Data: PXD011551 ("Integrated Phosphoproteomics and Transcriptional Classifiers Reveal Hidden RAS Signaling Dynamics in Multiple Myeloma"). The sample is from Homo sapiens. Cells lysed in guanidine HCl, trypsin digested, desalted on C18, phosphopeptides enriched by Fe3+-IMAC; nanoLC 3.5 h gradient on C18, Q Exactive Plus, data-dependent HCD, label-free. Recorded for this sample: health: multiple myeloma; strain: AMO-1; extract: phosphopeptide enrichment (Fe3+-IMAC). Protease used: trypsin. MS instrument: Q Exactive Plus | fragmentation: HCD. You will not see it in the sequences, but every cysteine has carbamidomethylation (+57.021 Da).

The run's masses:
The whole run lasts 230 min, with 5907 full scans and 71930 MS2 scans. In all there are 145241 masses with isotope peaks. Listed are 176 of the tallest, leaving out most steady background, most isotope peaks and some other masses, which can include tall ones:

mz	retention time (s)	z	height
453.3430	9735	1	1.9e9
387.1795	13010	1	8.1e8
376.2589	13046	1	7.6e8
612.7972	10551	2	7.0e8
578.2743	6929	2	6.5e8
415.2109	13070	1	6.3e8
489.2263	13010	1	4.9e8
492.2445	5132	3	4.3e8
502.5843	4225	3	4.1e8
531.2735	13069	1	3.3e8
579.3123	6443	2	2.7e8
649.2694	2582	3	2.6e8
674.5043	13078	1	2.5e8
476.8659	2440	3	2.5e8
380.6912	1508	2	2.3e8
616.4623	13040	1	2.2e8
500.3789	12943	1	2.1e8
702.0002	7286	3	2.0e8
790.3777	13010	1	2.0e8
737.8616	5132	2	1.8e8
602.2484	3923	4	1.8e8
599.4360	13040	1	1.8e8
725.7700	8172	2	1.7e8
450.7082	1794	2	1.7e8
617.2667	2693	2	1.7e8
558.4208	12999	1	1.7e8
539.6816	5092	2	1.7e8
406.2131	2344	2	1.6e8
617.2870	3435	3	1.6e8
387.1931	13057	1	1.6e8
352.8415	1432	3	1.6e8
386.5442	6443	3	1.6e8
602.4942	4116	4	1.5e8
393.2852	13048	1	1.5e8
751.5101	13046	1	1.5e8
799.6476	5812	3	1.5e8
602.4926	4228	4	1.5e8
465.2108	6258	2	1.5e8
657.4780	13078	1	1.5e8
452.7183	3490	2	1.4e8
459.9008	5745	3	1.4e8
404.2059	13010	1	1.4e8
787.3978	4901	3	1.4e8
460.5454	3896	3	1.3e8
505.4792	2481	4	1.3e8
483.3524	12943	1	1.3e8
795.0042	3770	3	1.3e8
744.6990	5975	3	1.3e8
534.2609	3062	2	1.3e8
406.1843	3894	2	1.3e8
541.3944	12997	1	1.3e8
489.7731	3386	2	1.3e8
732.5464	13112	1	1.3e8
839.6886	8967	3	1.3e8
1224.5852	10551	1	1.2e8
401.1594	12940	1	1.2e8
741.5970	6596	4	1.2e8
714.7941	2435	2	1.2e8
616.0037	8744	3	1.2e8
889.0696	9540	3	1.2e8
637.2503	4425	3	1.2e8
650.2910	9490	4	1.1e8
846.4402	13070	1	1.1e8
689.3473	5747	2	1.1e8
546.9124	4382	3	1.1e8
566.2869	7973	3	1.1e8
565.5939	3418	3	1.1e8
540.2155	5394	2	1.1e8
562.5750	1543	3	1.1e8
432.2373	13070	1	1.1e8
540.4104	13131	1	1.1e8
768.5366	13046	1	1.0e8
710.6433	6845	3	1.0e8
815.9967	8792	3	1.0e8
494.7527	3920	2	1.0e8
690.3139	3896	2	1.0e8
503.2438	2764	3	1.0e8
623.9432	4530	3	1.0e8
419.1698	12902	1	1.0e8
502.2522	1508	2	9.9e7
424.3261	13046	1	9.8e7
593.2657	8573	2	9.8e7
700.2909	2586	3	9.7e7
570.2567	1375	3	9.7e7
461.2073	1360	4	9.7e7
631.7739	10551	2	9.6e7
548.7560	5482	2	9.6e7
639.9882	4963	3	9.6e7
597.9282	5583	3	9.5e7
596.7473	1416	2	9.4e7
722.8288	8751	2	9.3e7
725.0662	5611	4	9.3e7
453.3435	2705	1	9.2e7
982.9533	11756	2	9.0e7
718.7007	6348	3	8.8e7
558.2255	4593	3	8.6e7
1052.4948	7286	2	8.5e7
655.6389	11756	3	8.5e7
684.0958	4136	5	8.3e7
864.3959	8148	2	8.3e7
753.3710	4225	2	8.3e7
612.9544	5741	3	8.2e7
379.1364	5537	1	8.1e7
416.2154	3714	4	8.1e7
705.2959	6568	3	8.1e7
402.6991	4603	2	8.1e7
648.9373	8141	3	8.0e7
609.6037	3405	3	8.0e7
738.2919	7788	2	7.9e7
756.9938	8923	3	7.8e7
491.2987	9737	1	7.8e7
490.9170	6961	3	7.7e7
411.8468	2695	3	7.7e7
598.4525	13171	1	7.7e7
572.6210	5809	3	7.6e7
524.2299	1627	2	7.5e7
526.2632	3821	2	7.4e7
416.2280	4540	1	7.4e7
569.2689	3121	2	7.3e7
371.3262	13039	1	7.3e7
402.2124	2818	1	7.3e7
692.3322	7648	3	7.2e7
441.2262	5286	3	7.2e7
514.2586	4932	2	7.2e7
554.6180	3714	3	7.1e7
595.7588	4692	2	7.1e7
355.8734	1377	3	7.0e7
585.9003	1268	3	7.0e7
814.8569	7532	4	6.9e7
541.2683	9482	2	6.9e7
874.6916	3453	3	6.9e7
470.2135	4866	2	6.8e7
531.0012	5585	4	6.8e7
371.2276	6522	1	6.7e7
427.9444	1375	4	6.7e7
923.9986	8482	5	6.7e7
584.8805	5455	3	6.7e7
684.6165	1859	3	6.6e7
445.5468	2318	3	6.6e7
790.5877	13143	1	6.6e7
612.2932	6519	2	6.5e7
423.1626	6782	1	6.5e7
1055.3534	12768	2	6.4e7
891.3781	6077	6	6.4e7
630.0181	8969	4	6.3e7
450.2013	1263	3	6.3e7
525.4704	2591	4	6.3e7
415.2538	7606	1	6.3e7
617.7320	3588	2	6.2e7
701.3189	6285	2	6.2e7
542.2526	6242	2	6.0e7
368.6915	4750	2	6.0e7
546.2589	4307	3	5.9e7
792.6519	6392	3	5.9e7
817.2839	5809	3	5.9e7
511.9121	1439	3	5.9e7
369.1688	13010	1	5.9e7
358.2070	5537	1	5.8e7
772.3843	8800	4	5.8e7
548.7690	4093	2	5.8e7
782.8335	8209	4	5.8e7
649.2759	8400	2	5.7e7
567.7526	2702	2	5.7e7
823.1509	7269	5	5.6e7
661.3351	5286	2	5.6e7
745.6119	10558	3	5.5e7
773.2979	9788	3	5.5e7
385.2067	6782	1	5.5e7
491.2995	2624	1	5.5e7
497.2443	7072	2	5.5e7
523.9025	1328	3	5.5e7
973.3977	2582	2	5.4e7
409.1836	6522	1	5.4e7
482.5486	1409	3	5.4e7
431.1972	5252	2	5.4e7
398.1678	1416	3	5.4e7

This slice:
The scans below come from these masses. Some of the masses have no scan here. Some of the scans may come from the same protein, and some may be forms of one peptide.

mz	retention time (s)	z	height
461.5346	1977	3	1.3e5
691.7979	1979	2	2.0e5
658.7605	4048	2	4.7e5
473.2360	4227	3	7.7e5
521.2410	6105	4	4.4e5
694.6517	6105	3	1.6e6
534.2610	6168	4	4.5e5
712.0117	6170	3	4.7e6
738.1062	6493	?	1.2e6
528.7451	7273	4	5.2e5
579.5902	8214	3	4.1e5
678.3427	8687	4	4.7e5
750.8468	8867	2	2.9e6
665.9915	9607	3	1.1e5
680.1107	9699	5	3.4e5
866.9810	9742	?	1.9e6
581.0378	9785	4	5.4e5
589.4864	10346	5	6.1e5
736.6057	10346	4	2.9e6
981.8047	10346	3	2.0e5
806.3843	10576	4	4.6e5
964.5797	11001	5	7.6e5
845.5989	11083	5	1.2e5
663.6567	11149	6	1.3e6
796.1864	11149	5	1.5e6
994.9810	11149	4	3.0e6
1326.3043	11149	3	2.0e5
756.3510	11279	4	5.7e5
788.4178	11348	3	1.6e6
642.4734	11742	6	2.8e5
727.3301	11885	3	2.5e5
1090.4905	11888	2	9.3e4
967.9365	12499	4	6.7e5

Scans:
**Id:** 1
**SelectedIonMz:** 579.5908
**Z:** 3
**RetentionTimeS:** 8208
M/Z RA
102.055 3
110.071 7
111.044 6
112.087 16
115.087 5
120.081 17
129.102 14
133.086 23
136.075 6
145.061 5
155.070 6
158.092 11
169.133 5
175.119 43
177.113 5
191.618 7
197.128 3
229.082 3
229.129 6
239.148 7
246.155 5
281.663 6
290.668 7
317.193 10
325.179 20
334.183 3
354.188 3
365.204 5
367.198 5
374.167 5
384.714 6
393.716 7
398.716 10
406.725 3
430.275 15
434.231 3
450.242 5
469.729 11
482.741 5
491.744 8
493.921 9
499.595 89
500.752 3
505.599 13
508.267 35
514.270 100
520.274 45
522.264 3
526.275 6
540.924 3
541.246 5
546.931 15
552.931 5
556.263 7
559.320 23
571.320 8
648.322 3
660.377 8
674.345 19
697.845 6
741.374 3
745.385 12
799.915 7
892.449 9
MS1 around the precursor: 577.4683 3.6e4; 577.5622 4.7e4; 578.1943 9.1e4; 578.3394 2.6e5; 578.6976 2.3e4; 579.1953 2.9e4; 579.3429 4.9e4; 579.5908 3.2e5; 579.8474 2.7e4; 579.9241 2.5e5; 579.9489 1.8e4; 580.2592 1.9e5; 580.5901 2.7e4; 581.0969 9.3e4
Proposed peptides: {"RS[Phospho]RPTS[Phospho]FADELAAR": "likely, 80%", "RSRPT[Phospho]S[Phospho]FADELAAR": "long shot, 10%", "RS[Phospho]RPT[Phospho]SFADELAAR": "long shot, 5%"}
Positional isomers that this scan does not fully resolve.
Source protein: WASH complex subunit 2A (WASHC2A, Q641Q2) (or a close relative)
Annotation for the first candidate: immonium E = 102.055 | immonium R-NH3 = 112.087 | immonium F = 120.081 | y1-NH3 = 158.092 | y1 = 175.119 | b3-H3PO4(2+) = 191.618 | y2-NH3 = 229.129 | y2 = 246.155 | b5-H3PO4(2+) = 290.668 | y3 = 317.193 | b6-H3PO4(2+) = 374.167 | y4 = 430.275 | precursor-H3PO4(3+) = 546.931 | y5 = 559.320 | y6 = 674.345 | y7 = 745.385 | y8 = 892.449

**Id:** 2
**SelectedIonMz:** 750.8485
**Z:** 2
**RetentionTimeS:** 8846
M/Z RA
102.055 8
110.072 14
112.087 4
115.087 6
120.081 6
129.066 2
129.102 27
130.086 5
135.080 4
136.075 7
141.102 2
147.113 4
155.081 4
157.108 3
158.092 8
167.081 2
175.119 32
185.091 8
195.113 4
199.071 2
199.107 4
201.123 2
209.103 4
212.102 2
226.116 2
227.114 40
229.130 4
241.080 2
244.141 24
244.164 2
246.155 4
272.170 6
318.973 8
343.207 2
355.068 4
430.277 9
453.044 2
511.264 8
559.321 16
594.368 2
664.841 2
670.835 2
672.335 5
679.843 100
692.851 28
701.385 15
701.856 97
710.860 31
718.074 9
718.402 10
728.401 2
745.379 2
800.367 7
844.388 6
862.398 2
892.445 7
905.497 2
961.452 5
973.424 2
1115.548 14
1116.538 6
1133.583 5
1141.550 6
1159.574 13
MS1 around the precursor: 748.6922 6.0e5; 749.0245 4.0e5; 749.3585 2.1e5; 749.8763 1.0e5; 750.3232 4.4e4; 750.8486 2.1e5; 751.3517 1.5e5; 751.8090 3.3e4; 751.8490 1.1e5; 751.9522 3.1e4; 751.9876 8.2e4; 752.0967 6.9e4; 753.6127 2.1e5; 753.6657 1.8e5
Proposed peptides: {"SRPTS[Phospho]FADELAAR": "likely, 70%", "SRPT[Phospho]SFADELAAR": "long shot, 25%"}
Positional isomers that this scan does not fully resolve.
Source protein: WASH complex subunit 2A (WASHC2A, Q641Q2) (or a close relative)
Annotation for the first candidate: immonium E = 102.055 | immonium R-NH3 = 112.087 | immonium F = 120.081 | y1-H2O = 157.108 | y1-NH3 = 158.092 | y1 = 175.119 | PT internal = 199.107 | b2-NH3 = 227.114 | y2-NH3 = 229.130 | b2 = 244.141 | y2 = 246.155 | y4 = 430.277 | b5-H3PO4 = 511.264 | y5 = 559.321 | precursor-H3PO4(2+) = 701.856 | y7 = 745.379 | b8-H3PO4 = 844.388 | y8 = 892.445 | b9-H3PO4 = 973.424 | y11-H3PO4 = 1159.574

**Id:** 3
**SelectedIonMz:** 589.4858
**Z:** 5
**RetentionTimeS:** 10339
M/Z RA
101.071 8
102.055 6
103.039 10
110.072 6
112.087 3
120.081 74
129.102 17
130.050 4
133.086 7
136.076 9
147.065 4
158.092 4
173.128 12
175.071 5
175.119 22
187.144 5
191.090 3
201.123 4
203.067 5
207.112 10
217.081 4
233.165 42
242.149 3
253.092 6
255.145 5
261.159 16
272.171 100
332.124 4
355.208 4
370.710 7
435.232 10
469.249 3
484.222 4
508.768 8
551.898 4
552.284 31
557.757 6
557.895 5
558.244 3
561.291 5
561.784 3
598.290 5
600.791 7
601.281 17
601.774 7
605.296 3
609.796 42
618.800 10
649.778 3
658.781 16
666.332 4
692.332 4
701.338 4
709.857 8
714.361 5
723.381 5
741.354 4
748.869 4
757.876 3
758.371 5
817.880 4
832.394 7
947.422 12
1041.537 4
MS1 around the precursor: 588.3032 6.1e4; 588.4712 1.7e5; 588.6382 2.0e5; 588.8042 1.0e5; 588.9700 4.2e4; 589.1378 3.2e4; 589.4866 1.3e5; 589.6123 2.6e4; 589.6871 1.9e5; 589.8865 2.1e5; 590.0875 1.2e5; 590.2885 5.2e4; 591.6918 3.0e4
Proposed peptides: {"LFLDHDKTLQTDSIDSFETQRT[Phospho]PR": "very likely, 95%"}
Source protein: Retinoblastoma-associated protein (RB1, P06400)
Annotation: immonium Q = 101.071 | immonium E = 102.055 | immonium H = 110.072 | immonium R-NH3 = 112.087 | immonium F = 120.081 | y1-NH3 = 158.092 | SI-CO internal = 173.128 | DS-CO internal = 175.071 | y1 = 175.119 | SI internal = 201.123 | DS internal = 203.067 | TD internal = 217.081 | a2 = 233.165 | LQ internal = 242.149 | DH internal = 253.092 | y2-NH3 = 255.145 | b2 = 261.159 | y2 = 272.171 | y3-H3PO4 = 355.208 | y6-H3PO4(2+) = 370.710 | b7(2+) = 435.232 | y7(2+) = 484.222 | y8-H3PO4(2+) = 508.768 | y9-H3PO4(2+) = 552.284 | y8(2+) = 557.757 | y9(2+) = 601.281 | y10-H3PO4(2+) = 609.796 | y10-H2O(2+) = 649.778 | y10(2+) = 658.781 | y11-H3PO4(2+) = 666.332 | y12-H3PO4(2+) = 709.857 | b12(2+) = 714.361 | b6 = 741.354 | b13-H2O(2+) = 748.869 | b13(2+) = 757.876 | b13(2+)+i = 758.371 | y14-H3PO4(2+) = 817.880

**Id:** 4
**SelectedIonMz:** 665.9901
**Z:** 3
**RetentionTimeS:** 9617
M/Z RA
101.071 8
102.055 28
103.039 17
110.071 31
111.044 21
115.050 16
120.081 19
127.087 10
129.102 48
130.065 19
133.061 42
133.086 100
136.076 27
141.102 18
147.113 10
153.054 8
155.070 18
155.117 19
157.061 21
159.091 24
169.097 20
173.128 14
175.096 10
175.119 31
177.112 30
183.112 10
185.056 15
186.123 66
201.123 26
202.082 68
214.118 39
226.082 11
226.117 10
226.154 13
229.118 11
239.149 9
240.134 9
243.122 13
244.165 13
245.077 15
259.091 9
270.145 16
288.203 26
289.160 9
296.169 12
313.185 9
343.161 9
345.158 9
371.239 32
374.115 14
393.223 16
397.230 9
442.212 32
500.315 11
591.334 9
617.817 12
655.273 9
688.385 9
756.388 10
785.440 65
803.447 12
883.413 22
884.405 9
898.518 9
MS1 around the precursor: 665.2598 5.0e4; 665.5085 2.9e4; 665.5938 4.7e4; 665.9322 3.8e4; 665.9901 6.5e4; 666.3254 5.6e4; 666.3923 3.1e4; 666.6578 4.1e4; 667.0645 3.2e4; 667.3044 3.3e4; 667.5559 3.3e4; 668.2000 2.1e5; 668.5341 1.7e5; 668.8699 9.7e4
Proposed peptides: {"SNLDEEVNVIPPHT[Phospho]PVR": "very likely, 90%"}
Source protein: Retinoblastoma-associated protein (RB1, P06400)
Annotation: immonium E = 102.055 | immonium H = 110.071 | y1 = 175.119 | b2-NH3 = 185.056 | y3(2+) = 186.123 | b2 = 202.082 | y5-H3PO4(2+) = 296.169 | VNV internal = 313.185 | NLD internal = 343.161 | y5(2+) = 345.158 | y3 = 371.239 | y7-H3PO4(2+) = 393.223 | y7(2+) = 442.212 | y5-H3PO4 = 591.334 | y6-H3PO4 = 688.385 | y7-H3PO4 = 785.440 | y7 = 883.413 | y8-H3PO4 = 898.518

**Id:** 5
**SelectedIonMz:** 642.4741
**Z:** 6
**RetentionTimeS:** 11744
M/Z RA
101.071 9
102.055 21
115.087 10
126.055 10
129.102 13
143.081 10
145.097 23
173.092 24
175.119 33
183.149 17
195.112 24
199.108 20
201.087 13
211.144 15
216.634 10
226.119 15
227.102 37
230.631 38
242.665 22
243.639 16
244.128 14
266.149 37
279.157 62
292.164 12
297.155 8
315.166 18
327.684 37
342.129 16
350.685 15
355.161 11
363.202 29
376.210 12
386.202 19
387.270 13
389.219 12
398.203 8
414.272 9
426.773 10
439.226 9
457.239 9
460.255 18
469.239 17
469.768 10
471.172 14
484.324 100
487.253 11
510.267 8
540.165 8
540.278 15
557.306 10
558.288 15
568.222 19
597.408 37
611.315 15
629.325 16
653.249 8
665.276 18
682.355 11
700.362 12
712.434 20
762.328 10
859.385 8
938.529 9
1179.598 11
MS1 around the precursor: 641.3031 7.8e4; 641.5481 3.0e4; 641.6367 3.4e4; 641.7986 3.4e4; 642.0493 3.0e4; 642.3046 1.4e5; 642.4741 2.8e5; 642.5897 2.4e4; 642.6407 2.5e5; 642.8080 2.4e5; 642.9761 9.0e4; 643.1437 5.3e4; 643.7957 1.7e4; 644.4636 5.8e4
Proposed peptides: {"TAATAAAAAAEPPAPPPPPPPEEDPEQDS[Phospho]GPEDLPLVR at M+1": "very likely, 90%"}
Source protein: Retinoblastoma-associated protein (RB1, P06400)
Annotation: immonium Q = 101.071 | immonium E = 102.055 | a2 = 145.097 | b2 = 173.092 | y1 = 175.119 | b3-H2O = 226.119 | y4(2+) = 242.665 | b3 = 244.128 | PPA internal = 266.149 | PPP internal = 292.164 | AATA internal = 315.166 | EDP internal = 342.129 | PEQ internal = 355.161 | PPAP internal = 363.202 | y3 = 387.270 | PPPP internal = 389.219 | b5-H2O = 398.203 | PPAPP internal = 460.255 | b6-H2O = 469.239 | y8(2+) = 469.768 | PEED internal = 471.172 | y4 = 484.324 | b6 = 487.253 | b7-H2O = 540.278 | PPAPPP internal = 557.306 | b7 = 558.288 | PPEED internal = 568.222 | y5 = 597.408 | b8-H2O = 611.315 | b8 = 629.325 | PPPEED internal = 665.276 | b9-H2O = 682.355 | b9 = 700.362 | y6 = 712.434 | y8 = 938.529 | y11-H3PO4 = 1179.598

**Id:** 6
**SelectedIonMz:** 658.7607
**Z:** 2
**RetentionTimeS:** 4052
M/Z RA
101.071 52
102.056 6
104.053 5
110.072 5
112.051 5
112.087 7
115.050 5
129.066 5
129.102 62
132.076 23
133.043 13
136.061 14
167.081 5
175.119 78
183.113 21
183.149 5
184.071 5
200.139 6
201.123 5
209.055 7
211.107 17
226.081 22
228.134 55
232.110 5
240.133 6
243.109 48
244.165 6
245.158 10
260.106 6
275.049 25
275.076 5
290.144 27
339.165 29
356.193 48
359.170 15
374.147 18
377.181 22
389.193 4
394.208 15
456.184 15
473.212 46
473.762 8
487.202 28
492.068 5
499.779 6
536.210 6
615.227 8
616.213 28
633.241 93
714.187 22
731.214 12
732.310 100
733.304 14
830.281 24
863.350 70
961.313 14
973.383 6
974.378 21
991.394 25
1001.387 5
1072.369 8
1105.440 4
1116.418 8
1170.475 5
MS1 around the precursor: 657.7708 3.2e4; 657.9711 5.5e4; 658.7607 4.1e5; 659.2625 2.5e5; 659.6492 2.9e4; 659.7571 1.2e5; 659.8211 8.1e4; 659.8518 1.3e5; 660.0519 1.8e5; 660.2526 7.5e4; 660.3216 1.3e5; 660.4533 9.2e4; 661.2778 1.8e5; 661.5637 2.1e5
Proposed peptides: {"INQMVCNS[Phospho]DR": "near certain, 99%"}
Source protein: Retinoblastoma-associated protein (RB1, P06400)
Annotation: immonium Q = 101.071 | immonium M = 104.053 | immonium R-NH3 = 112.087 | immonium C(cam) = 133.043 | y1 = 175.119 | a2 = 200.139 | b2-NH3 = 211.107 | b2 = 228.134 | QM-CO internal = 232.110 | NQ internal = 243.109 | QM internal = 260.106 | y2 = 290.144 | b3-NH3 = 339.165 | b3 = 356.193 | y3-H3PO4 = 359.170 | NQM internal = 374.147 | y4-H3PO4 = 473.212 | y5-H3PO4 = 633.241 | y5-NH3 = 714.187 | y5 = 731.214 | y6-H3PO4 = 732.310 | y6 = 830.281 | y7-H3PO4 = 863.350 | y7 = 961.313 | y8-H3PO4 = 991.394 | y8-NH3 = 1072.369 | y9-H3PO4 = 1105.440

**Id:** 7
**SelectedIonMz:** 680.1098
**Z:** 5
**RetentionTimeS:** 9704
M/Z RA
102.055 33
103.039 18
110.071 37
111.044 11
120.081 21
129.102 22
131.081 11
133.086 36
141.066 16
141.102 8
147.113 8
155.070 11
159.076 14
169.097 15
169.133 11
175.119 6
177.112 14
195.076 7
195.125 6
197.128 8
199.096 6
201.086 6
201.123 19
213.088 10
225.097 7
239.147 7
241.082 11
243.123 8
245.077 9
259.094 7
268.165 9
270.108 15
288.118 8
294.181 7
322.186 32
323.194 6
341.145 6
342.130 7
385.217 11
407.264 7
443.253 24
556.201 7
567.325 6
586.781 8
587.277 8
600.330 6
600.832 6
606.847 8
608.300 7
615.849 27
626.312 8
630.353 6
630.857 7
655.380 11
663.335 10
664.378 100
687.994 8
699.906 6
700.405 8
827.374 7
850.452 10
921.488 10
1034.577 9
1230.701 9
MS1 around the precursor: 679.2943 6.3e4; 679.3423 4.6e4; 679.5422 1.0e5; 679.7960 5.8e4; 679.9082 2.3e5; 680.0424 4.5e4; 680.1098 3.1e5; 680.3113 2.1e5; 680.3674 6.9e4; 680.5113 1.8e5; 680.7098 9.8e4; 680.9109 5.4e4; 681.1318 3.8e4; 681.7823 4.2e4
Proposed peptides: {"GTEAPAVVT[Phospho]EEEDDDEETAPPVIAPRPDHTK at M+1": "toss-up, 55%", "GTEAPAVVTEEEDDDEET[Phospho]APPVIAPRPDHTK at M+1": "long shot, 35%"}
Positional isomers that this scan does not fully resolve.
Source protein: Serine/threonine-protein kinase PAK 2 (PAK2, Q13177)
Annotation for the first candidate: immonium E = 102.055 | immonium H = 110.071 | y1-H2O = 129.102 | a2 = 131.081 | b2-H2O = 141.066 | AP-CO internal = 141.102 | y1 = 147.113 | b2 = 159.076 | AP internal = 169.097 | PV-CO internal = 169.133 | PV internal = 197.128 | EA internal = 201.086 | PD internal = 213.088 | EE-H2O internal = 241.082 | ED internal = 245.077 | EE internal = 259.094 | PAV internal = 268.165 | b3-H2O = 270.108 | b3 = 288.118 | PPV internal = 294.181 | b4-H2O = 341.145 | y3 = 385.217 | PPVI internal = 407.264 | y12(3+) = 443.253 | y10(2+) = 567.325 | y11-H2O(2+) = 606.847 | b7-H2O = 608.300 | y11(2+) = 615.849 | b7 = 626.312 | y12-H2O(2+) = 655.380 | y18(3+) = 663.335 | y12(2+) = 664.378 | y7 = 850.452 | y8 = 921.488 | y9 = 1034.577 | y11 = 1230.701

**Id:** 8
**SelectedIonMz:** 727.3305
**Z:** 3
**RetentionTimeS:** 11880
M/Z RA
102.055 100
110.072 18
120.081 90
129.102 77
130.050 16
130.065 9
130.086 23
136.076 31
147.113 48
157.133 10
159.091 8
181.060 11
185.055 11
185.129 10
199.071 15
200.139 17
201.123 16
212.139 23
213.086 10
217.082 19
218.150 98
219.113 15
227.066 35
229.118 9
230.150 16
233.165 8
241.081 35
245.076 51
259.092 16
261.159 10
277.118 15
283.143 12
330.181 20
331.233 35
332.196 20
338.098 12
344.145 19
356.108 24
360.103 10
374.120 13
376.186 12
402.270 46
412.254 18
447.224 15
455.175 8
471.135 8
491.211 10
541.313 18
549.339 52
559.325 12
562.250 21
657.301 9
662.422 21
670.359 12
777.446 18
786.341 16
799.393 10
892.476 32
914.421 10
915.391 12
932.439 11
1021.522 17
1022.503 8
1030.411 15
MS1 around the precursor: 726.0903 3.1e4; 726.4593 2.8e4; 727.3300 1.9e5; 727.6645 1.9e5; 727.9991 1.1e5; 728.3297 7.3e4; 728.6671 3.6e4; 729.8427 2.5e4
Proposed peptides: {"KTS[Phospho]LFEEDEEDDLFAIAK": "very likely, 90%", "KT[Phospho]SLFEEDEEDDLFAIAK": "long shot, 5%"}
Positional isomers that this scan does not fully resolve.
Source protein: WASH complex subunit 2A (WASHC2A, Q641Q2)
Annotation for the first candidate: immonium E = 102.055 | immonium F = 120.081 | y1-H2O = 129.102 | y1-NH3 = 130.086 | y1 = 147.113 | AI-CO internal = 157.133 | AI internal = 185.129 | y2-H2O = 200.139 | y2-NH3 = 201.123 | b2-H2O = 212.139 | ED-CO internal = 217.082 | y2 = 218.150 | FA internal = 219.113 | ED-H2O internal = 227.066 | DL internal = 229.118 | b2 = 230.150 | LF-CO internal = 233.165 | EE-H2O internal = 241.081 | ED internal = 245.076 | EE internal = 259.092 | LF internal = 261.159 | FE internal = 277.118 | y3 = 331.233 | LFA internal = 332.196 | DDL internal = 344.145 | EED-H2O internal = 356.108 | EDD internal = 360.103 | EED internal = 374.120 | DLF internal = 376.186 | y4 = 402.270 | b4-H3PO4 = 412.254 | DLFA internal = 447.224 | DDLF internal = 491.211 | y5 = 549.339 | b5-H3PO4 = 559.325 | b5 = 657.301 | y6 = 662.422 | y7 = 777.446 | b6 = 786.341 | y8 = 892.476 | b7 = 915.391 | b8-H3PO4 = 932.439 | y9 = 1021.522 | b8 = 1030.411

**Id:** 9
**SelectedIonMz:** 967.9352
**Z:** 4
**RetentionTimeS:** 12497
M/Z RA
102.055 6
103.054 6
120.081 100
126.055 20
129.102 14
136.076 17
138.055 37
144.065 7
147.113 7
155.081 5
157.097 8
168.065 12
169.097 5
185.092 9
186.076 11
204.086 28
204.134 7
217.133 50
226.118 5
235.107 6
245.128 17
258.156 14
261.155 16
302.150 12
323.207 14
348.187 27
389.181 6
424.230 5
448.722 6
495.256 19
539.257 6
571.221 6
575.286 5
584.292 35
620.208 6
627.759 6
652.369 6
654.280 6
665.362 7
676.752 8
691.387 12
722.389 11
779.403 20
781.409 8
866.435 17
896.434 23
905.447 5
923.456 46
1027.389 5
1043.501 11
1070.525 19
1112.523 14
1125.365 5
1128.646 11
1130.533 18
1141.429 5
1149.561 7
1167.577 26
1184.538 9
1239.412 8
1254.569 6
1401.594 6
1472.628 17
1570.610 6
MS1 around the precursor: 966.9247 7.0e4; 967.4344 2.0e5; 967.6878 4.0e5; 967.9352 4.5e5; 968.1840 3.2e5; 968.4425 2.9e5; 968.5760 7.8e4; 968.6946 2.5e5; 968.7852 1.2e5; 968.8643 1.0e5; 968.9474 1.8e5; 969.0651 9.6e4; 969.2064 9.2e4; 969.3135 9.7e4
Proposed peptides: {"RTPS[Phospho]DDEEDNLFAPPKLTDEDFSPFGSGGGLFSGGK at M+2": "very likely, 95%", "RT[Phospho]PSDDEEDNLFAPPKLTDEDFSPFGSGGGLFSGGK at M+2": "long shot, 5%"}
Positional isomers that this scan does not fully resolve.
Source protein: WASH complex subunit 2A (WASHC2A, Q641Q2) (or a close relative)
Annotation for the first candidate: immonium E = 102.055 | immonium F = 120.081 | y1-H2O = 129.102 | y1 = 147.113 | SP-CO internal = 157.097 | AP internal = 169.097 | SP internal = 185.092 | y2 = 204.134 | PF-CO internal = 217.133 | FS internal = 235.107 | PF internal = 245.128 | b2 = 258.156 | y3 = 261.155 | PFG internal = 302.150 | PPK internal = 323.207 | y4 = 348.187 | SPFG internal = 389.181 | b4-H3PO4 = 424.230 | y5 = 495.256 | b5-H3PO4 = 539.257 | b10-H3PO4(2+) = 571.221 | y13-H2O(2+) = 575.286 | y13(2+) = 584.292 | b10(2+) = 620.208 | b11-H3PO4(2+) = 627.759 | PPKLTD internal = 652.369 | b6-H3PO4 = 654.280 | y7 = 665.362 | b11(2+) = 676.752 | y8 = 722.389 | y9 = 779.403 | y10 = 866.435 | y11-H2O = 905.447 | y11 = 923.456 | b9-H3PO4 = 1027.389 | y12 = 1070.525 | b9 = 1125.365 | b10-H3PO4 = 1141.429 | y13-H2O = 1149.561 | y13 = 1167.577 | b21-H3PO4(2+) = 1184.538 | b10 = 1239.412 | b12-H3PO4 = 1401.594 | b25(2+) = 1472.628 | b13 = 1570.610

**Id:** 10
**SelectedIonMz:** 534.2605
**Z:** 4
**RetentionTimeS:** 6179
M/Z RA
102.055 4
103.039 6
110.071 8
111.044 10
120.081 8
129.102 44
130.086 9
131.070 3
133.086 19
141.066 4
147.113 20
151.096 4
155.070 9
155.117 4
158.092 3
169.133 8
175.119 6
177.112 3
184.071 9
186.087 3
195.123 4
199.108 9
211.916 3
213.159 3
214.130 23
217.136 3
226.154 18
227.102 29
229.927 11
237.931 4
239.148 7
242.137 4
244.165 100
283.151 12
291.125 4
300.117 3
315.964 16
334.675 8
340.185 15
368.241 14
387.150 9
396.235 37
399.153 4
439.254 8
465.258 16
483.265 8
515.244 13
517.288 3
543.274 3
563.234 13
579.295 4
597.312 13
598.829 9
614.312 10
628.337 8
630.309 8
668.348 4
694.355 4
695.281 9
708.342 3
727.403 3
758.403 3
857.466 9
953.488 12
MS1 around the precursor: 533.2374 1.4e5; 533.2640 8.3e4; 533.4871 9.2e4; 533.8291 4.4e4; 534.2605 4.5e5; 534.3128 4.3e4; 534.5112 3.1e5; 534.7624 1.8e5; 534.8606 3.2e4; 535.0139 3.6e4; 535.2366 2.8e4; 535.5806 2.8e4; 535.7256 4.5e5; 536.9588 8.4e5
Proposed peptides: {"RGS[Phospho]LSNAGDPEIVKSPSDPK": "near certain, 98%"}
Source protein: Nardilysin (NRDC, O43847)
Annotation: immonium E = 102.055 | y1-H2O = 129.102 | y1-NH3 = 130.086 | y1 = 147.113 | NA-CO internal = 158.092 | NA internal = 186.087 | PE-CO internal = 199.108 | IV internal = 213.159 | b2 = 214.130 | y2-H2O = 226.154 | PE internal = 227.102 | b5-H3PO4(2+) = 242.137 | y2 = 244.165 | b3-H3PO4 = 283.151 | b5(2+) = 291.125 | PSD internal = 300.117 | b7-H3PO4(2+) = 334.675 | PEI internal = 340.185 | SPSD internal = 387.150 | b4-H3PO4 = 396.235 | GDPE internal = 399.153 | PEIV internal = 439.254 | b5-H3PO4 = 483.265 | y5 = 543.274 | b5-H2O = 563.234 | b6-H3PO4 = 597.312 | y11(2+) = 598.829 | y6 = 630.309 | b7-H3PO4 = 668.348 | b6 = 695.281 | y7 = 758.403 | y8 = 857.466

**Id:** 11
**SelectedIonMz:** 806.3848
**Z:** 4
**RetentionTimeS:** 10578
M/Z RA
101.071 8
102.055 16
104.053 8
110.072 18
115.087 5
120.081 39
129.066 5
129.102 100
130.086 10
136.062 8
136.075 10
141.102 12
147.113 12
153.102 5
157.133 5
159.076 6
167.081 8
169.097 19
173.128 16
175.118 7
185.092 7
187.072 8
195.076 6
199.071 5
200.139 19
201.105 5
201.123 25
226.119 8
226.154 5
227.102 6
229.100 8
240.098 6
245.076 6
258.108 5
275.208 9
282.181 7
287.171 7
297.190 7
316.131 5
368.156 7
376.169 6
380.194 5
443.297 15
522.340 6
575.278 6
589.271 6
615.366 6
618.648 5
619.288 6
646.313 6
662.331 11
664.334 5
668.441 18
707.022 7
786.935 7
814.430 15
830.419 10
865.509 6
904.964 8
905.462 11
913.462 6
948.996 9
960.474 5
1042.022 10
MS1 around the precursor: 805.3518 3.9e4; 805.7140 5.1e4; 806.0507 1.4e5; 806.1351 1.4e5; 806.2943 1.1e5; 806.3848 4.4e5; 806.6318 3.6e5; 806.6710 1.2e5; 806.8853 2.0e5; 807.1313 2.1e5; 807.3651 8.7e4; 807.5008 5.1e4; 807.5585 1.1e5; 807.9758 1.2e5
Proposed peptides: {"AKSPMFPALGEAS[Phospho]S[Phospho]DDDLFQSAKPKPAKK at M+1": "likely, 80%", "anything else": "long shot, 20%"}
Source protein: WASH complex subunit 2A (WASHC2A, Q641Q2) (or a close relative), if the peptide is right
Annotation: immonium Q = 101.071 | immonium E = 102.055 | immonium M = 104.053 | immonium F = 120.081 | y1-H2O = 129.102 | y1-NH3 = 130.086 | y1 = 147.113 | b2 = 200.139 | GEA-H2O internal = 240.098 | GEA internal = 258.108 | y2 = 275.208 | PAL internal = 282.181 | b3 = 287.171 | AKP internal = 297.190 | SPM internal = 316.131 | PMF internal = 376.169 | b7(2+) = 380.194 | y4 = 443.297 | PKPAK internal = 522.340 | y11(2+) = 615.366 | b6 = 662.331 | y6 = 668.441 | y14(2+) = 786.935 | b8 = 830.419

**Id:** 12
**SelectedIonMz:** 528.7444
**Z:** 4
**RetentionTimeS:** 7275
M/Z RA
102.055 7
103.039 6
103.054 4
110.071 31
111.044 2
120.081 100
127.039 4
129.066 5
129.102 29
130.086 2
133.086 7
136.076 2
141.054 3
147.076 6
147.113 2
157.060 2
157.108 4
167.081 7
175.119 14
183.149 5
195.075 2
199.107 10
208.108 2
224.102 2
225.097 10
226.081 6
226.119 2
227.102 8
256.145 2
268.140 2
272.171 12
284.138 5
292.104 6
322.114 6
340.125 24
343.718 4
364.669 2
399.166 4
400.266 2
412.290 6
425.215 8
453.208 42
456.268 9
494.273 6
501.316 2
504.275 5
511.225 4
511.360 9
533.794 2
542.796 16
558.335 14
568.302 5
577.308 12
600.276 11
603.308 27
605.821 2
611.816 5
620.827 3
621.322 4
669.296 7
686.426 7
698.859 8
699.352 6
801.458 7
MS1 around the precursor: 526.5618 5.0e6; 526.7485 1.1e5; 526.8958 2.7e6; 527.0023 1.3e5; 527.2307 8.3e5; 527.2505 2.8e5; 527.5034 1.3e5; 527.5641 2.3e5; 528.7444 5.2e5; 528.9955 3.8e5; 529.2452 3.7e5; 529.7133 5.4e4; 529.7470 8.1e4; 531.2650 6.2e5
Proposed peptides: {"HSDLFSSSS[Phospho]PWDKGTKPR": "very likely, 95%"}
Source protein: WASH complex subunit 2A (WASHC2A, Q641Q2) (or a close relative)
Annotation: immonium H = 110.071 | immonium F = 120.081 | y1-H2O = 157.108 | y1 = 175.119 | b2 = 225.097 | PW-CO internal = 256.145 | y2 = 272.171 | PW internal = 284.138 | b3-H2O = 322.114 | b3 = 340.125 | y6(2+) = 343.718 | PWD internal = 399.166 | y3 = 400.266 | a4 = 425.215 | b4 = 453.208 | y8(2+) = 494.273 | y4 = 501.316 | y9-H2O(2+) = 533.794 | y9(2+) = 542.796 | y5 = 558.335 | y10-H3PO4(2+) = 577.308 | b5 = 600.276 | y11-H3PO4(2+) = 620.827 | b6-H2O = 669.296 | y6 = 686.426 | y7 = 801.458

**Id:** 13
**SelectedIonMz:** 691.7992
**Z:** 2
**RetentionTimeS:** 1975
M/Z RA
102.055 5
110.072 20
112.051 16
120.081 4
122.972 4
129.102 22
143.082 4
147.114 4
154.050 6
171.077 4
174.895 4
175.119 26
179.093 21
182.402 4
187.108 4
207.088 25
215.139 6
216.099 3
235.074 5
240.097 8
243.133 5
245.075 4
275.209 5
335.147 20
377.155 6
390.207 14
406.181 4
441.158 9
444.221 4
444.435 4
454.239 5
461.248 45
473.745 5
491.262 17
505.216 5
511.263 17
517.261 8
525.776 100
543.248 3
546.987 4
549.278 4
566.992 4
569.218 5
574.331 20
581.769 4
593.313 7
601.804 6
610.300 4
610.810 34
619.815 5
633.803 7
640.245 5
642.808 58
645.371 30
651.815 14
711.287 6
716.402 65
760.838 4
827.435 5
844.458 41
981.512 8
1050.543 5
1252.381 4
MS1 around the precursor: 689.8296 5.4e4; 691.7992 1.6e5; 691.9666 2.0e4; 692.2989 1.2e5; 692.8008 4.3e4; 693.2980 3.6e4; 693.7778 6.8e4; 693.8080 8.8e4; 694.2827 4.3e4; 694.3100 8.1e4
Proposed peptides: {"SM[Oxidation]S[Phospho]HQAAIASQR": "near certain, 98%"}
Source protein: Vacuolar protein sorting-associated protein 26B (VPS26B, Q4G0F5)
Annotation: immonium H = 110.072 | AA internal = 143.082 | b2-CH4SO = 171.077 | y1 = 175.119 | SQ internal = 216.099 | b2 = 235.074 | y3 = 390.207 | b4-H3PO4 = 441.158 | y4-NH3 = 444.221 | y4 = 461.248 | y9(2+) = 491.262 | y10-H3PO4(2+) = 525.776 | b5-H3PO4 = 569.218 | y5 = 574.331 | b6-H3PO4 = 640.245 | precursor-H3PO4(2+) = 642.808 | y6 = 645.371 | b7-H3PO4 = 711.287 | y7 = 716.402 | y8-NH3 = 827.435 | y8 = 844.458 | y9 = 981.512 | y10-H3PO4 = 1050.543

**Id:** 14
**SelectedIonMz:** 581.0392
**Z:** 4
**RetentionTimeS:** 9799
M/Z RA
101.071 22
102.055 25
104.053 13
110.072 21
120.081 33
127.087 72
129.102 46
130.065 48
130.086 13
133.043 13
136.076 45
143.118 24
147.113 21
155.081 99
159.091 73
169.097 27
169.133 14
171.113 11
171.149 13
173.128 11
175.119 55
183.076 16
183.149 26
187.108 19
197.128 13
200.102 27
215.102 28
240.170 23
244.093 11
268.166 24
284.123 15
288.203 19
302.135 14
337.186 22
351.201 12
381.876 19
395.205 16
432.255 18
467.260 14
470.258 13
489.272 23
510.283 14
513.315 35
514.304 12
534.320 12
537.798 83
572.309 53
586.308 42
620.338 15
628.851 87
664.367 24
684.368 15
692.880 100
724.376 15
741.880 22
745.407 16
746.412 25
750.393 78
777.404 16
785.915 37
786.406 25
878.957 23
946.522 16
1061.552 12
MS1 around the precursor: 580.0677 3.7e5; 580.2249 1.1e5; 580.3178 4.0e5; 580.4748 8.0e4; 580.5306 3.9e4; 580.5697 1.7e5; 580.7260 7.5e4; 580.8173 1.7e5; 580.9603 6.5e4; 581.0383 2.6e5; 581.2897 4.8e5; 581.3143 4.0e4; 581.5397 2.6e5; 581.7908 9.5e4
Proposed peptides: {"GPIAQWADGAIS[Phospho]PNGHRPQLR": "near certain, 99%"}
Source protein: WASH complex subunit 2A (WASHC2A, Q641Q2) (or a close relative)
Annotation: immonium Q = 101.071 | immonium H = 110.072 | a2 = 127.087 | b2 = 155.081 | immonium W = 159.091 | y1 = 175.119 | AQ internal = 200.102 | a3 = 240.170 | ADG internal = 244.093 | b3 = 268.166 | y2 = 288.203 | y7(2+) = 432.255 | b5 = 467.260 | y8(2+) = 489.272 | y4 = 513.315 | y9(2+) = 537.798 | y10-H3PO4(2+) = 572.309 | y11-H3PO4(2+) = 628.851 | y12-H3PO4(2+) = 664.367 | y13-H3PO4(2+) = 692.880 | b7 = 724.376 | y14-H3PO4(2+) = 750.393 | y15-H3PO4(2+) = 785.915 | y16-H3PO4(2+) = 878.957

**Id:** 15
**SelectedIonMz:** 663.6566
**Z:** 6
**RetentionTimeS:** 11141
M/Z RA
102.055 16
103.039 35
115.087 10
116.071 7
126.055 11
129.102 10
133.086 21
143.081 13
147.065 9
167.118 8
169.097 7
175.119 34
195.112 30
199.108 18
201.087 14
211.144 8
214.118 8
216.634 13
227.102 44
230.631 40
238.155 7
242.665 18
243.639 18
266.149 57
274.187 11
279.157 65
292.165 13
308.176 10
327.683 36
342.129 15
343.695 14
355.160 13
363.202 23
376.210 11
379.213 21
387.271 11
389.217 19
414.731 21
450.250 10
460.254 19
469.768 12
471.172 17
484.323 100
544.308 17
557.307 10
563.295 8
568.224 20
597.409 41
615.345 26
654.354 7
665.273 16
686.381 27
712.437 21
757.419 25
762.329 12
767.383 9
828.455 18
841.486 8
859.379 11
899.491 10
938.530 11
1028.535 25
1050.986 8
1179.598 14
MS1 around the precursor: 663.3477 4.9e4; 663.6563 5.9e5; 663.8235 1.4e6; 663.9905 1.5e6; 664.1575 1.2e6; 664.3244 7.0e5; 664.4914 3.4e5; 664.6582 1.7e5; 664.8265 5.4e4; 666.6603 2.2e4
Proposed peptides: {"KTAATAAAAAAEPPAPPPPPPPEEDPEQDS[Phospho]GPEDLPLVR": "near certain, 99%"}
Source protein: Retinoblastoma-associated protein (RB1, P06400)
Annotation: immonium E = 102.055 | AA-CO internal = 115.087 | AA internal = 143.081 | PP-CO internal = 167.118 | PA internal = 169.097 | y1 = 175.119 | PP internal = 195.112 | EP-CO internal = 199.108 | AE internal = 201.087 | LP internal = 211.144 | AAA internal = 214.118 | EP internal = 227.102 | y4(2+) = 242.665 | PPA internal = 266.149 | y2 = 274.187 | PPP internal = 292.165 | b7(2+) = 308.176 | EDP internal = 342.129 | b8(2+) = 343.695 | PEQ internal = 355.160 | PPAP internal = 363.202 | b9(2+) = 379.213 | y3 = 387.271 | PPPP internal = 389.217 | b10(2+) = 414.731 | b11(2+) = 450.250 | PPAPP internal = 460.254 | y8(2+) = 469.768 | PEED internal = 471.172 | y4 = 484.323 | b6 = 544.308 | PPAPPP internal = 557.307 | b13(2+) = 563.295 | PPEED internal = 568.224 | y5 = 597.409 | b7 = 615.345 | PPPEED internal = 665.273 | b8 = 686.381 | y6 = 712.437 | b9 = 757.419 | y14-H3PO4(2+) = 767.383 | b10 = 828.455 | b11 = 899.491 | y8 = 938.530 | b12 = 1028.535 | y19-H3PO4(2+) = 1050.986 | y11-H3PO4 = 1179.598

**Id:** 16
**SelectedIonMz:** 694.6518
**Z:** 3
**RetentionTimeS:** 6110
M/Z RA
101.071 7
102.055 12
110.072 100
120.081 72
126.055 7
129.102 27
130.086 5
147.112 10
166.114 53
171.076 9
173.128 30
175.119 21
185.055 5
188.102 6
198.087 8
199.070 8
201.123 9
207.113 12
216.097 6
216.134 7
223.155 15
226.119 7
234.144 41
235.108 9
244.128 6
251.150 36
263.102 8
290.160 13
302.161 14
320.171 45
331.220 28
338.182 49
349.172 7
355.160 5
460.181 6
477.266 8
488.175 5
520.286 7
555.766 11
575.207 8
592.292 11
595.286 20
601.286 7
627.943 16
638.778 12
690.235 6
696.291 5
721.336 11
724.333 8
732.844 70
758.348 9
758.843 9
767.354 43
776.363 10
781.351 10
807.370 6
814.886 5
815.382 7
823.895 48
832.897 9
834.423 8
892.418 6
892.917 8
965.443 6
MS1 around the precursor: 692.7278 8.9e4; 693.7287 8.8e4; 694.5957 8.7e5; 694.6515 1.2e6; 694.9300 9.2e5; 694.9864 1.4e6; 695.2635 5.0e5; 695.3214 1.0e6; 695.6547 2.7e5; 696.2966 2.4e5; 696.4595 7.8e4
Proposed peptides: {"SLHLS[Phospho]PQEQSASYQDRR": "very likely, 90%"}
Source protein: Kinetochore-associated protein DSN1 homolog (DSN1, Q9H410)
Annotation: immonium Q = 101.071 | immonium E = 102.055 | immonium H = 110.072 | y2(2+) = 166.114 | a2 = 173.128 | y1 = 175.119 | QS-CO internal = 188.102 | QS-H2O internal = 198.087 | b2 = 201.123 | QS internal = 216.097 | LH-CO internal = 223.155 | PQ internal = 226.119 | LH internal = 251.150 | b3-H2O = 320.171 | y2 = 331.220 | b3 = 338.182 | PQE internal = 355.160 | b5-H3PO4 = 520.286 | y9(2+) = 555.766 | y15(3+) = 627.943 | y12-NH3(2+) = 724.333 | y12(2+) = 732.844 | y13-H3PO4(2+) = 767.354 | y6-NH3 = 807.370 | y14-H3PO4(2+) = 823.895 | y15-H3PO4(2+) = 892.418 | y15-H3PO4(2+)+i = 892.917 | y8-NH3 = 965.443

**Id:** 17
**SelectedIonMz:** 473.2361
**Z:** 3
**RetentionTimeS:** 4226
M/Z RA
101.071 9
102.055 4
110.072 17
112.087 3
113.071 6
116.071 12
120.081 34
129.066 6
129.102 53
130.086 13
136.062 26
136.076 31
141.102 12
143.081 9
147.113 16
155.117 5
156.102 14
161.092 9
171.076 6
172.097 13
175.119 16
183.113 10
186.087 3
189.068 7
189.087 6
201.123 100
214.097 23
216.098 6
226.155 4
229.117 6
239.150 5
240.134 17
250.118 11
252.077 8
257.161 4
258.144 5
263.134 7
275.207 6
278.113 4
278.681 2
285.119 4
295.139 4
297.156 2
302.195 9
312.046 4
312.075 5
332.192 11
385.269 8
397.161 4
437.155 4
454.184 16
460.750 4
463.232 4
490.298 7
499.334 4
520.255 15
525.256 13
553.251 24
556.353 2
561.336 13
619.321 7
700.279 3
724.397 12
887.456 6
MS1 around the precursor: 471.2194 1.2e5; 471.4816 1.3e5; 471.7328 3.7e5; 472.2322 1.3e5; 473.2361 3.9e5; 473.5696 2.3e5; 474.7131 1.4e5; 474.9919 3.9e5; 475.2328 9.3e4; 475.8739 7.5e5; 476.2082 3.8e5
Proposed peptides: {"DISTNYYASQKK": "near certain, 98%"}
Source protein: Endoplasmin (HSP90B1, P14625)
Annotation: immonium Q = 101.071 | y1-H2O = 129.102 | y1-NH3 = 130.086 | immonium Y = 136.076 | y1 = 147.113 | a2 = 201.123 | b2 = 229.117 | y2 = 275.207 | y4 = 490.298 | y5 = 561.336 | y6 = 724.397 | y7 = 887.456

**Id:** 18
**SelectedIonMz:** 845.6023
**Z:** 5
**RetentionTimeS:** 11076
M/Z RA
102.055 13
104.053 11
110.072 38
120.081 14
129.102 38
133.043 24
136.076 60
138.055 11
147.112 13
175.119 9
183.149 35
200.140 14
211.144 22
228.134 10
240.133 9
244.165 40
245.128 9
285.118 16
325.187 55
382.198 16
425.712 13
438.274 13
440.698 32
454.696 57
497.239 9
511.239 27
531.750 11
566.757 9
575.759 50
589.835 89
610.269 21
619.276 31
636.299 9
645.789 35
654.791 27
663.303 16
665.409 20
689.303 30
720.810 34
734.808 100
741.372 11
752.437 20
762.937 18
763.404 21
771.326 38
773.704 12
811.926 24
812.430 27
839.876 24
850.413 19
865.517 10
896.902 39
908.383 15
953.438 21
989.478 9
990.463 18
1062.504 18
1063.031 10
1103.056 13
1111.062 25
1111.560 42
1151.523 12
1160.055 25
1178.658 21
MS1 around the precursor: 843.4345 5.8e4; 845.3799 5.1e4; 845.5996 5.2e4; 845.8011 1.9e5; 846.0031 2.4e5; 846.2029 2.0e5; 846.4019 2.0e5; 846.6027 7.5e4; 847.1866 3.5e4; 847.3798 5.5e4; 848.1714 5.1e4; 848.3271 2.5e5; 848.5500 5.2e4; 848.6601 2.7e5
Proposed peptides: {"DREGPTDHLESACPLNLPLQNNHTAADMYLSPVRS[Phospho]PK": "very likely, 90%"}
Source protein: Retinoblastoma-associated protein (RB1, P06400)
Annotation: immonium E = 102.055 | immonium M = 104.053 | immonium H = 110.072 | y1-H2O = 129.102 | immonium C(cam) = 133.043 | immonium Y = 136.076 | y1 = 147.112 | PL-CO internal = 183.149 | LN-CO internal = 200.140 | PL internal = 211.144 | LN internal = 228.134 | y2 = 244.165 | PLN internal = 325.187 | y6(2+) = 382.198 | y7(2+) = 425.712 | PLNL internal = 438.274 | b8(2+) = 454.696 | b9(2+) = 511.239 | b10-H2O(2+) = 566.757 | b10(2+) = 575.759 | b11-H2O(2+) = 610.269 | b11(2+) = 619.276 | b12-H2O(2+) = 645.789 | b12(2+) = 654.791 | y6-H3PO4 = 665.409 | b13(2+) = 734.808 | y7-H3PO4 = 752.437 | b7 = 771.326 | y20(3+) = 773.704 | b15(2+) = 839.876 | y7 = 850.413 | y8-H3PO4 = 865.517 | b16(2+) = 896.902 | b8 = 908.383 | b17(2+) = 953.438 | y20-H3PO4(2+) = 1111.062 | y20-H3PO4(2+)+i = 1111.560 | y20(2+) = 1160.055

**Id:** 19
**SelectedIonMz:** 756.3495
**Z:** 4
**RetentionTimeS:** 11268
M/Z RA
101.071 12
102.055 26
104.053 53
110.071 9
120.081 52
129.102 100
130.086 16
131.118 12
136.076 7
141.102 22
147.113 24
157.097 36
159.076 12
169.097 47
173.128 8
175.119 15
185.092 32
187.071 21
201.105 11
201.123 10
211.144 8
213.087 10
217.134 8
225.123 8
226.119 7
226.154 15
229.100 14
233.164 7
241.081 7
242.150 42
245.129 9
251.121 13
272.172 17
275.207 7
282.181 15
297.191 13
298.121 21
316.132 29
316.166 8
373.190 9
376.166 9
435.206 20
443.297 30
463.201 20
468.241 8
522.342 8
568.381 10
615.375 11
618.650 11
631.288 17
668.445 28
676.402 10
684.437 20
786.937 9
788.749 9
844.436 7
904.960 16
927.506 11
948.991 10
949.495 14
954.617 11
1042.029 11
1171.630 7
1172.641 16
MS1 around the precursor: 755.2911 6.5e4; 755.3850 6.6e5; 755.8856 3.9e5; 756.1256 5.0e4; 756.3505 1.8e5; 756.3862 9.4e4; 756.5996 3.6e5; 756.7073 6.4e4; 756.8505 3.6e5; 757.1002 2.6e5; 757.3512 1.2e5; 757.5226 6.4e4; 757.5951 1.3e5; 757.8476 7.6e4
Proposed peptides: {"SPMFPALGEAS[Phospho]S[Phospho]DDDLFQSAKPKPAKK": "very likely, 90%"}
Source protein: WASH complex subunit 2A (WASHC2A, Q641Q2) (or a close relative)
Annotation: immonium Q = 101.071 | immonium E = 102.055 | immonium M = 104.053 | immonium F = 120.081 | y1-H2O = 129.102 | y1-NH3 = 130.086 | y1 = 147.113 | a2 = 157.097 | b2 = 185.092 | ALG internal = 242.150 | y2 = 275.207 | PAL internal = 282.181 | AKP internal = 297.191 | b3-H2O = 298.121 | b3 = 316.132 | FPA internal = 316.166 | PMF internal = 376.166 | a4 = 435.206 | y4 = 443.297 | b4 = 463.201 | PKPAK internal = 522.342 | y11(2+) = 615.375 | b6 = 631.288 | y6 = 668.445 | y14(2+) = 786.937 | y9 = 954.617

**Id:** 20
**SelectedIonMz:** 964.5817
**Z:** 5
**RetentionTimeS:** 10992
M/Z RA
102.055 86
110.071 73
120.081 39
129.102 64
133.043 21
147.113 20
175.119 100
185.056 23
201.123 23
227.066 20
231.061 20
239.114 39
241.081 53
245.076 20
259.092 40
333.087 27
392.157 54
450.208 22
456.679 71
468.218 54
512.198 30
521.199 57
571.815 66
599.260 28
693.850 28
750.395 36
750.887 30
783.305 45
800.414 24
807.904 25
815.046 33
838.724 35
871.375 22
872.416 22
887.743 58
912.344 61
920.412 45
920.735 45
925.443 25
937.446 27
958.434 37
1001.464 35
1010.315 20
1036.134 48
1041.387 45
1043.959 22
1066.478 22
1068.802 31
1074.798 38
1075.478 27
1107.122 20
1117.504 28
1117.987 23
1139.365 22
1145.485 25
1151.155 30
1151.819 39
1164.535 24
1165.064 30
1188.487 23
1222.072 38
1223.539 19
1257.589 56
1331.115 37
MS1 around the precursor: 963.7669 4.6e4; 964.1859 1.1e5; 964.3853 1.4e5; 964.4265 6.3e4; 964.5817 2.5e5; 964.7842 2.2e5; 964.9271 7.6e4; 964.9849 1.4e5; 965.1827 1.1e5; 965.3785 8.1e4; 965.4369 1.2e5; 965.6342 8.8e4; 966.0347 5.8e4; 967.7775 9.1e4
Proposed peptides: {"HTTQMS[Phospho]DEEEDDDGCDLFADS[Phospho]EKEEEDIEDIEENTRPKR at M+2": "near certain, 98%"}
Source protein: WASH complex subunit 2A (WASHC2A, Q641Q2) (or a close relative)
Annotation: immonium E = 102.055 | immonium H = 110.071 | immonium F = 120.081 | immonium C(cam) = 133.043 | y1 = 175.119 | DE-H2O internal = 227.066 | DD internal = 231.061 | b2 = 239.114 | EE-H2O internal = 241.081 | DE internal = 245.076 | EE internal = 259.092 | DGC internal = 333.087 | b7-H3PO4(2+) = 392.157 | b4-H2O = 450.208 | b8-H3PO4(2+) = 456.679 | b4 = 468.218 | b9-H3PO4(2+) = 521.199 | y9(2+) = 571.815 | b5 = 599.260 | y11(2+) = 693.850 | y12(2+) = 750.395 | b7-H3PO4 = 783.305 | y13(2+) = 807.904 | y21(3+) = 871.375 | y14(2+) = 872.416 | b8-H3PO4 = 912.344 | y22(3+) = 920.412 | y16(2+) = 1001.464 | b8 = 1010.315 | b9-H3PO4 = 1041.387 | y26(3+) = 1068.802 | y27(3+) = 1107.122 | b9 = 1139.365 | y28(3+) = 1145.485 | y19-H3PO4(2+) = 1164.535 | y20-H3PO4(2+) = 1222.072 | y21-H3PO4(2+) = 1257.589 | y22-H3PO4(2+) = 1331.115

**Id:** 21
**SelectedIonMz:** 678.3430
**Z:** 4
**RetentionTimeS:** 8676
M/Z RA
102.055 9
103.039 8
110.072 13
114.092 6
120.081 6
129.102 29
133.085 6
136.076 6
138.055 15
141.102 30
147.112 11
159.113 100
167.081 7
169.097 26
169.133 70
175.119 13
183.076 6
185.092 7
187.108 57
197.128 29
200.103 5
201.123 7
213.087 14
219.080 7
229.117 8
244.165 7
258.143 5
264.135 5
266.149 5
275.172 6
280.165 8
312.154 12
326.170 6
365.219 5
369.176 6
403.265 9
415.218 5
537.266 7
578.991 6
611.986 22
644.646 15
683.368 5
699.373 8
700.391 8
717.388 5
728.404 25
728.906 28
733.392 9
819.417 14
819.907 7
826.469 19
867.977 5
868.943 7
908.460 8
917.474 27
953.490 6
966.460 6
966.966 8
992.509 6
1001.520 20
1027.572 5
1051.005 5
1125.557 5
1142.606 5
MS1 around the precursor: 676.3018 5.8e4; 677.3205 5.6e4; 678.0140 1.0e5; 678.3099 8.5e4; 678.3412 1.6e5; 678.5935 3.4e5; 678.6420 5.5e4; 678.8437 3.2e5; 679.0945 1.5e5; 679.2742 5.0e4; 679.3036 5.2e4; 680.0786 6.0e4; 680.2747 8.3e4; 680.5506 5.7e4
Proposed peptides: {"SVIDPVPAPVGDSHVDGAAKS[Phospho]LDKQK": "near certain, 98%"}
Source protein: Serine/threonine-protein kinase PAK 2 (PAK2, Q13177)
Annotation: immonium H = 110.072 | y1-H2O = 129.102 | y1 = 147.112 | a2 = 159.113 | b2-H2O = 169.097 | PV-CO internal = 169.133 | DP-CO internal = 185.092 | b2 = 187.108 | PV internal = 197.128 | GAA internal = 200.103 | ID-CO internal = 201.123 | DP internal = 213.087 | ID internal = 229.117 | y2-NH3 = 258.143 | PAP internal = 266.149 | y2 = 275.172 | DPV internal = 312.154 | IDP internal = 326.170 | PVPA internal = 365.219 | PVGD internal = 369.176 | y3 = 403.265 | b4 = 415.218 | PAPVGD internal = 537.266 | y18(3+) = 644.646 | y6-H3PO4 = 700.391 | y14-H3PO4(2+) = 733.392 | y16-H3PO4(2+) = 819.417 | y17-H3PO4(2+) = 868.943 | y7-H2O = 908.460 | y18-H3PO4(2+) = 917.474 | y18(2+) = 966.460 | y18(2+)+i = 966.966 | y20-H3PO4(2+) = 1001.520 | y10 = 1125.557 | y11-H3PO4 = 1142.606

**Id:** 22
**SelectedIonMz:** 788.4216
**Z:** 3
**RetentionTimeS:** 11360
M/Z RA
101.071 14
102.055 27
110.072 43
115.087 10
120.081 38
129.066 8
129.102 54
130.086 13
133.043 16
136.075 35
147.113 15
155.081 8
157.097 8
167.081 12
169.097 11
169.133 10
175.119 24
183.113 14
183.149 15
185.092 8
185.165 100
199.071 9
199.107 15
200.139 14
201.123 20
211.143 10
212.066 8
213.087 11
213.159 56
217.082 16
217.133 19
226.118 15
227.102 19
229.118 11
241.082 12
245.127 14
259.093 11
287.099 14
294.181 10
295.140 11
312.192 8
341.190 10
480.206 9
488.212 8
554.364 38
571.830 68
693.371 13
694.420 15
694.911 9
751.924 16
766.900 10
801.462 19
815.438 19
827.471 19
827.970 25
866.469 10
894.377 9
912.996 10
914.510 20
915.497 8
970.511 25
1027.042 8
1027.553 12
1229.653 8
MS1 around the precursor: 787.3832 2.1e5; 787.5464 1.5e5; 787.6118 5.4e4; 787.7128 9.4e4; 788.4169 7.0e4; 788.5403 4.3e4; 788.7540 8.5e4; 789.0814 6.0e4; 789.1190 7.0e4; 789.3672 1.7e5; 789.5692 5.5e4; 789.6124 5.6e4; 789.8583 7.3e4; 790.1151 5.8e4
Proposed peptides: unassigned

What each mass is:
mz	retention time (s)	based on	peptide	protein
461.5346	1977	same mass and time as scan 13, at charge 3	SM[Oxidation]S[Phospho]HQAAIASQR	VPS26B
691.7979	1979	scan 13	SM[Oxidation]S[Phospho]HQAAIASQR	VPS26B
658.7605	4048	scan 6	INQMVCNS[Phospho]DR	RB1
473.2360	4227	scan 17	DISTNYYASQKK	HSP90B1
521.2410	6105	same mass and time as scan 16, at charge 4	SLHLS[Phospho]PQEQSASYQDRR	DSN1
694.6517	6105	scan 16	SLHLS[Phospho]PQEQSASYQDRR	DSN1
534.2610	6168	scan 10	RGS[Phospho]LSNAGDPEIVKSPSDPK	NRDC
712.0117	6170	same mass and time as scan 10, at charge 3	RGS[Phospho]LSNAGDPEIVKSPSDPK	NRDC
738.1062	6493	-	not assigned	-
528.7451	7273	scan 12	HSDLFSSSS[Phospho]PWDKGTKPR	WASHC2A (or a close relative)
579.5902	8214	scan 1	RS[Phospho]RPTS[Phospho]FADELAAR (site uncertain)	WASHC2A (or a close relative)
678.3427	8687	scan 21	SVIDPVPAPVGDSHVDGAAKS[Phospho]LDKQK	PAK2
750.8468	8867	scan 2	SRPTS[Phospho]FADELAAR (site uncertain)	WASHC2A (or a close relative)
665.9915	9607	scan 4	SNLDEEVNVIPPHT[Phospho]PVR	RB1
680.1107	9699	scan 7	GTEAPAVVT[Phospho]EEEDDDEETAPPVIAPRPDHTK at M+1 (site uncertain)	PAK2
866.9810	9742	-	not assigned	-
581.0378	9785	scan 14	GPIAQWADGAIS[Phospho]PNGHRPQLR	WASHC2A (or a close relative)
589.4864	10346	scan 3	LFLDHDKTLQTDSIDSFETQRT[Phospho]PR	RB1
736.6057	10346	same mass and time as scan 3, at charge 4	LFLDHDKTLQTDSIDSFETQRT[Phospho]PR	RB1
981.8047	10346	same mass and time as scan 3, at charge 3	LFLDHDKTLQTDSIDSFETQRT[Phospho]PR	RB1
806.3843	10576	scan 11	AKSPMFPALGEAS[Phospho]S[Phospho]DDDLFQSAKPKPAKK at M+1 (uncertain)	WASHC2A (or a close relative), if the peptide is right
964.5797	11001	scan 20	HTTQMS[Phospho]DEEEDDDGCDLFADS[Phospho]EKEEEDIEDIEENTRPKR at M+2	WASHC2A (or a close relative)
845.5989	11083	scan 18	DREGPTDHLESACPLNLPLQNNHTAADMYLSPVRS[Phospho]PK	RB1
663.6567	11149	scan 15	KTAATAAAAAAEPPAPPPPPPPEEDPEQDS[Phospho]GPEDLPLVR	RB1
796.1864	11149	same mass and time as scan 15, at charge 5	KTAATAAAAAAEPPAPPPPPPPEEDPEQDS[Phospho]GPEDLPLVR	RB1
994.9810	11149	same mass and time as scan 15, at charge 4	KTAATAAAAAAEPPAPPPPPPPEEDPEQDS[Phospho]GPEDLPLVR	RB1
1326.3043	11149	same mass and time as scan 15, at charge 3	KTAATAAAAAAEPPAPPPPPPPEEDPEQDS[Phospho]GPEDLPLVR	RB1
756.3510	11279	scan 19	SPMFPALGEAS[Phospho]S[Phospho]DDDLFQSAKPKPAKK	WASHC2A (or a close relative)
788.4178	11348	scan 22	not assigned	-
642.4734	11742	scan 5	TAATAAAAAAEPPAPPPPPPPEEDPEQDS[Phospho]GPEDLPLVR at M+1	RB1
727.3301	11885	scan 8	KTS[Phospho]LFEEDEEDDLFAIAK (site uncertain)	WASHC2A
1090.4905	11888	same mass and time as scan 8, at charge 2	KTS[Phospho]LFEEDEEDDLFAIAK (site uncertain)	WASHC2A
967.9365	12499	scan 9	RTPS[Phospho]DDEEDNLFAPPKLTDEDFSPFGSGGGLFSGGK at M+2 (site uncertain)	WASHC2A (or a close relative)

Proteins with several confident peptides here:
- Scans 1, 2, 8, 9, 12, 14, 19 and 20: 8 peptides of WASH complex subunit 2A (WASHC2A, Q641Q2). These scans cover residues 245-296, 330-365, 661-678, 779-796, 1064-1084 and 1169-1195 of its 1341 residues. 7 of the peptides could also come from a close relative. Scan 11 may belong here too.
- Scans 3, 4, 5, 6, 15 and 18: 6 peptides of Retinoblastoma-associated protein (RB1, P06400). These scans cover residues 8-46, 335-358, 360-376, 578-614 and 848-857 of its 928 residues.
- Scans 7 and 21: 2 peptides of Serine/threonine-protein kinase PAK 2 (PAK2, Q13177). These scans cover residues 161-191 and 197-222 of its 524 residues.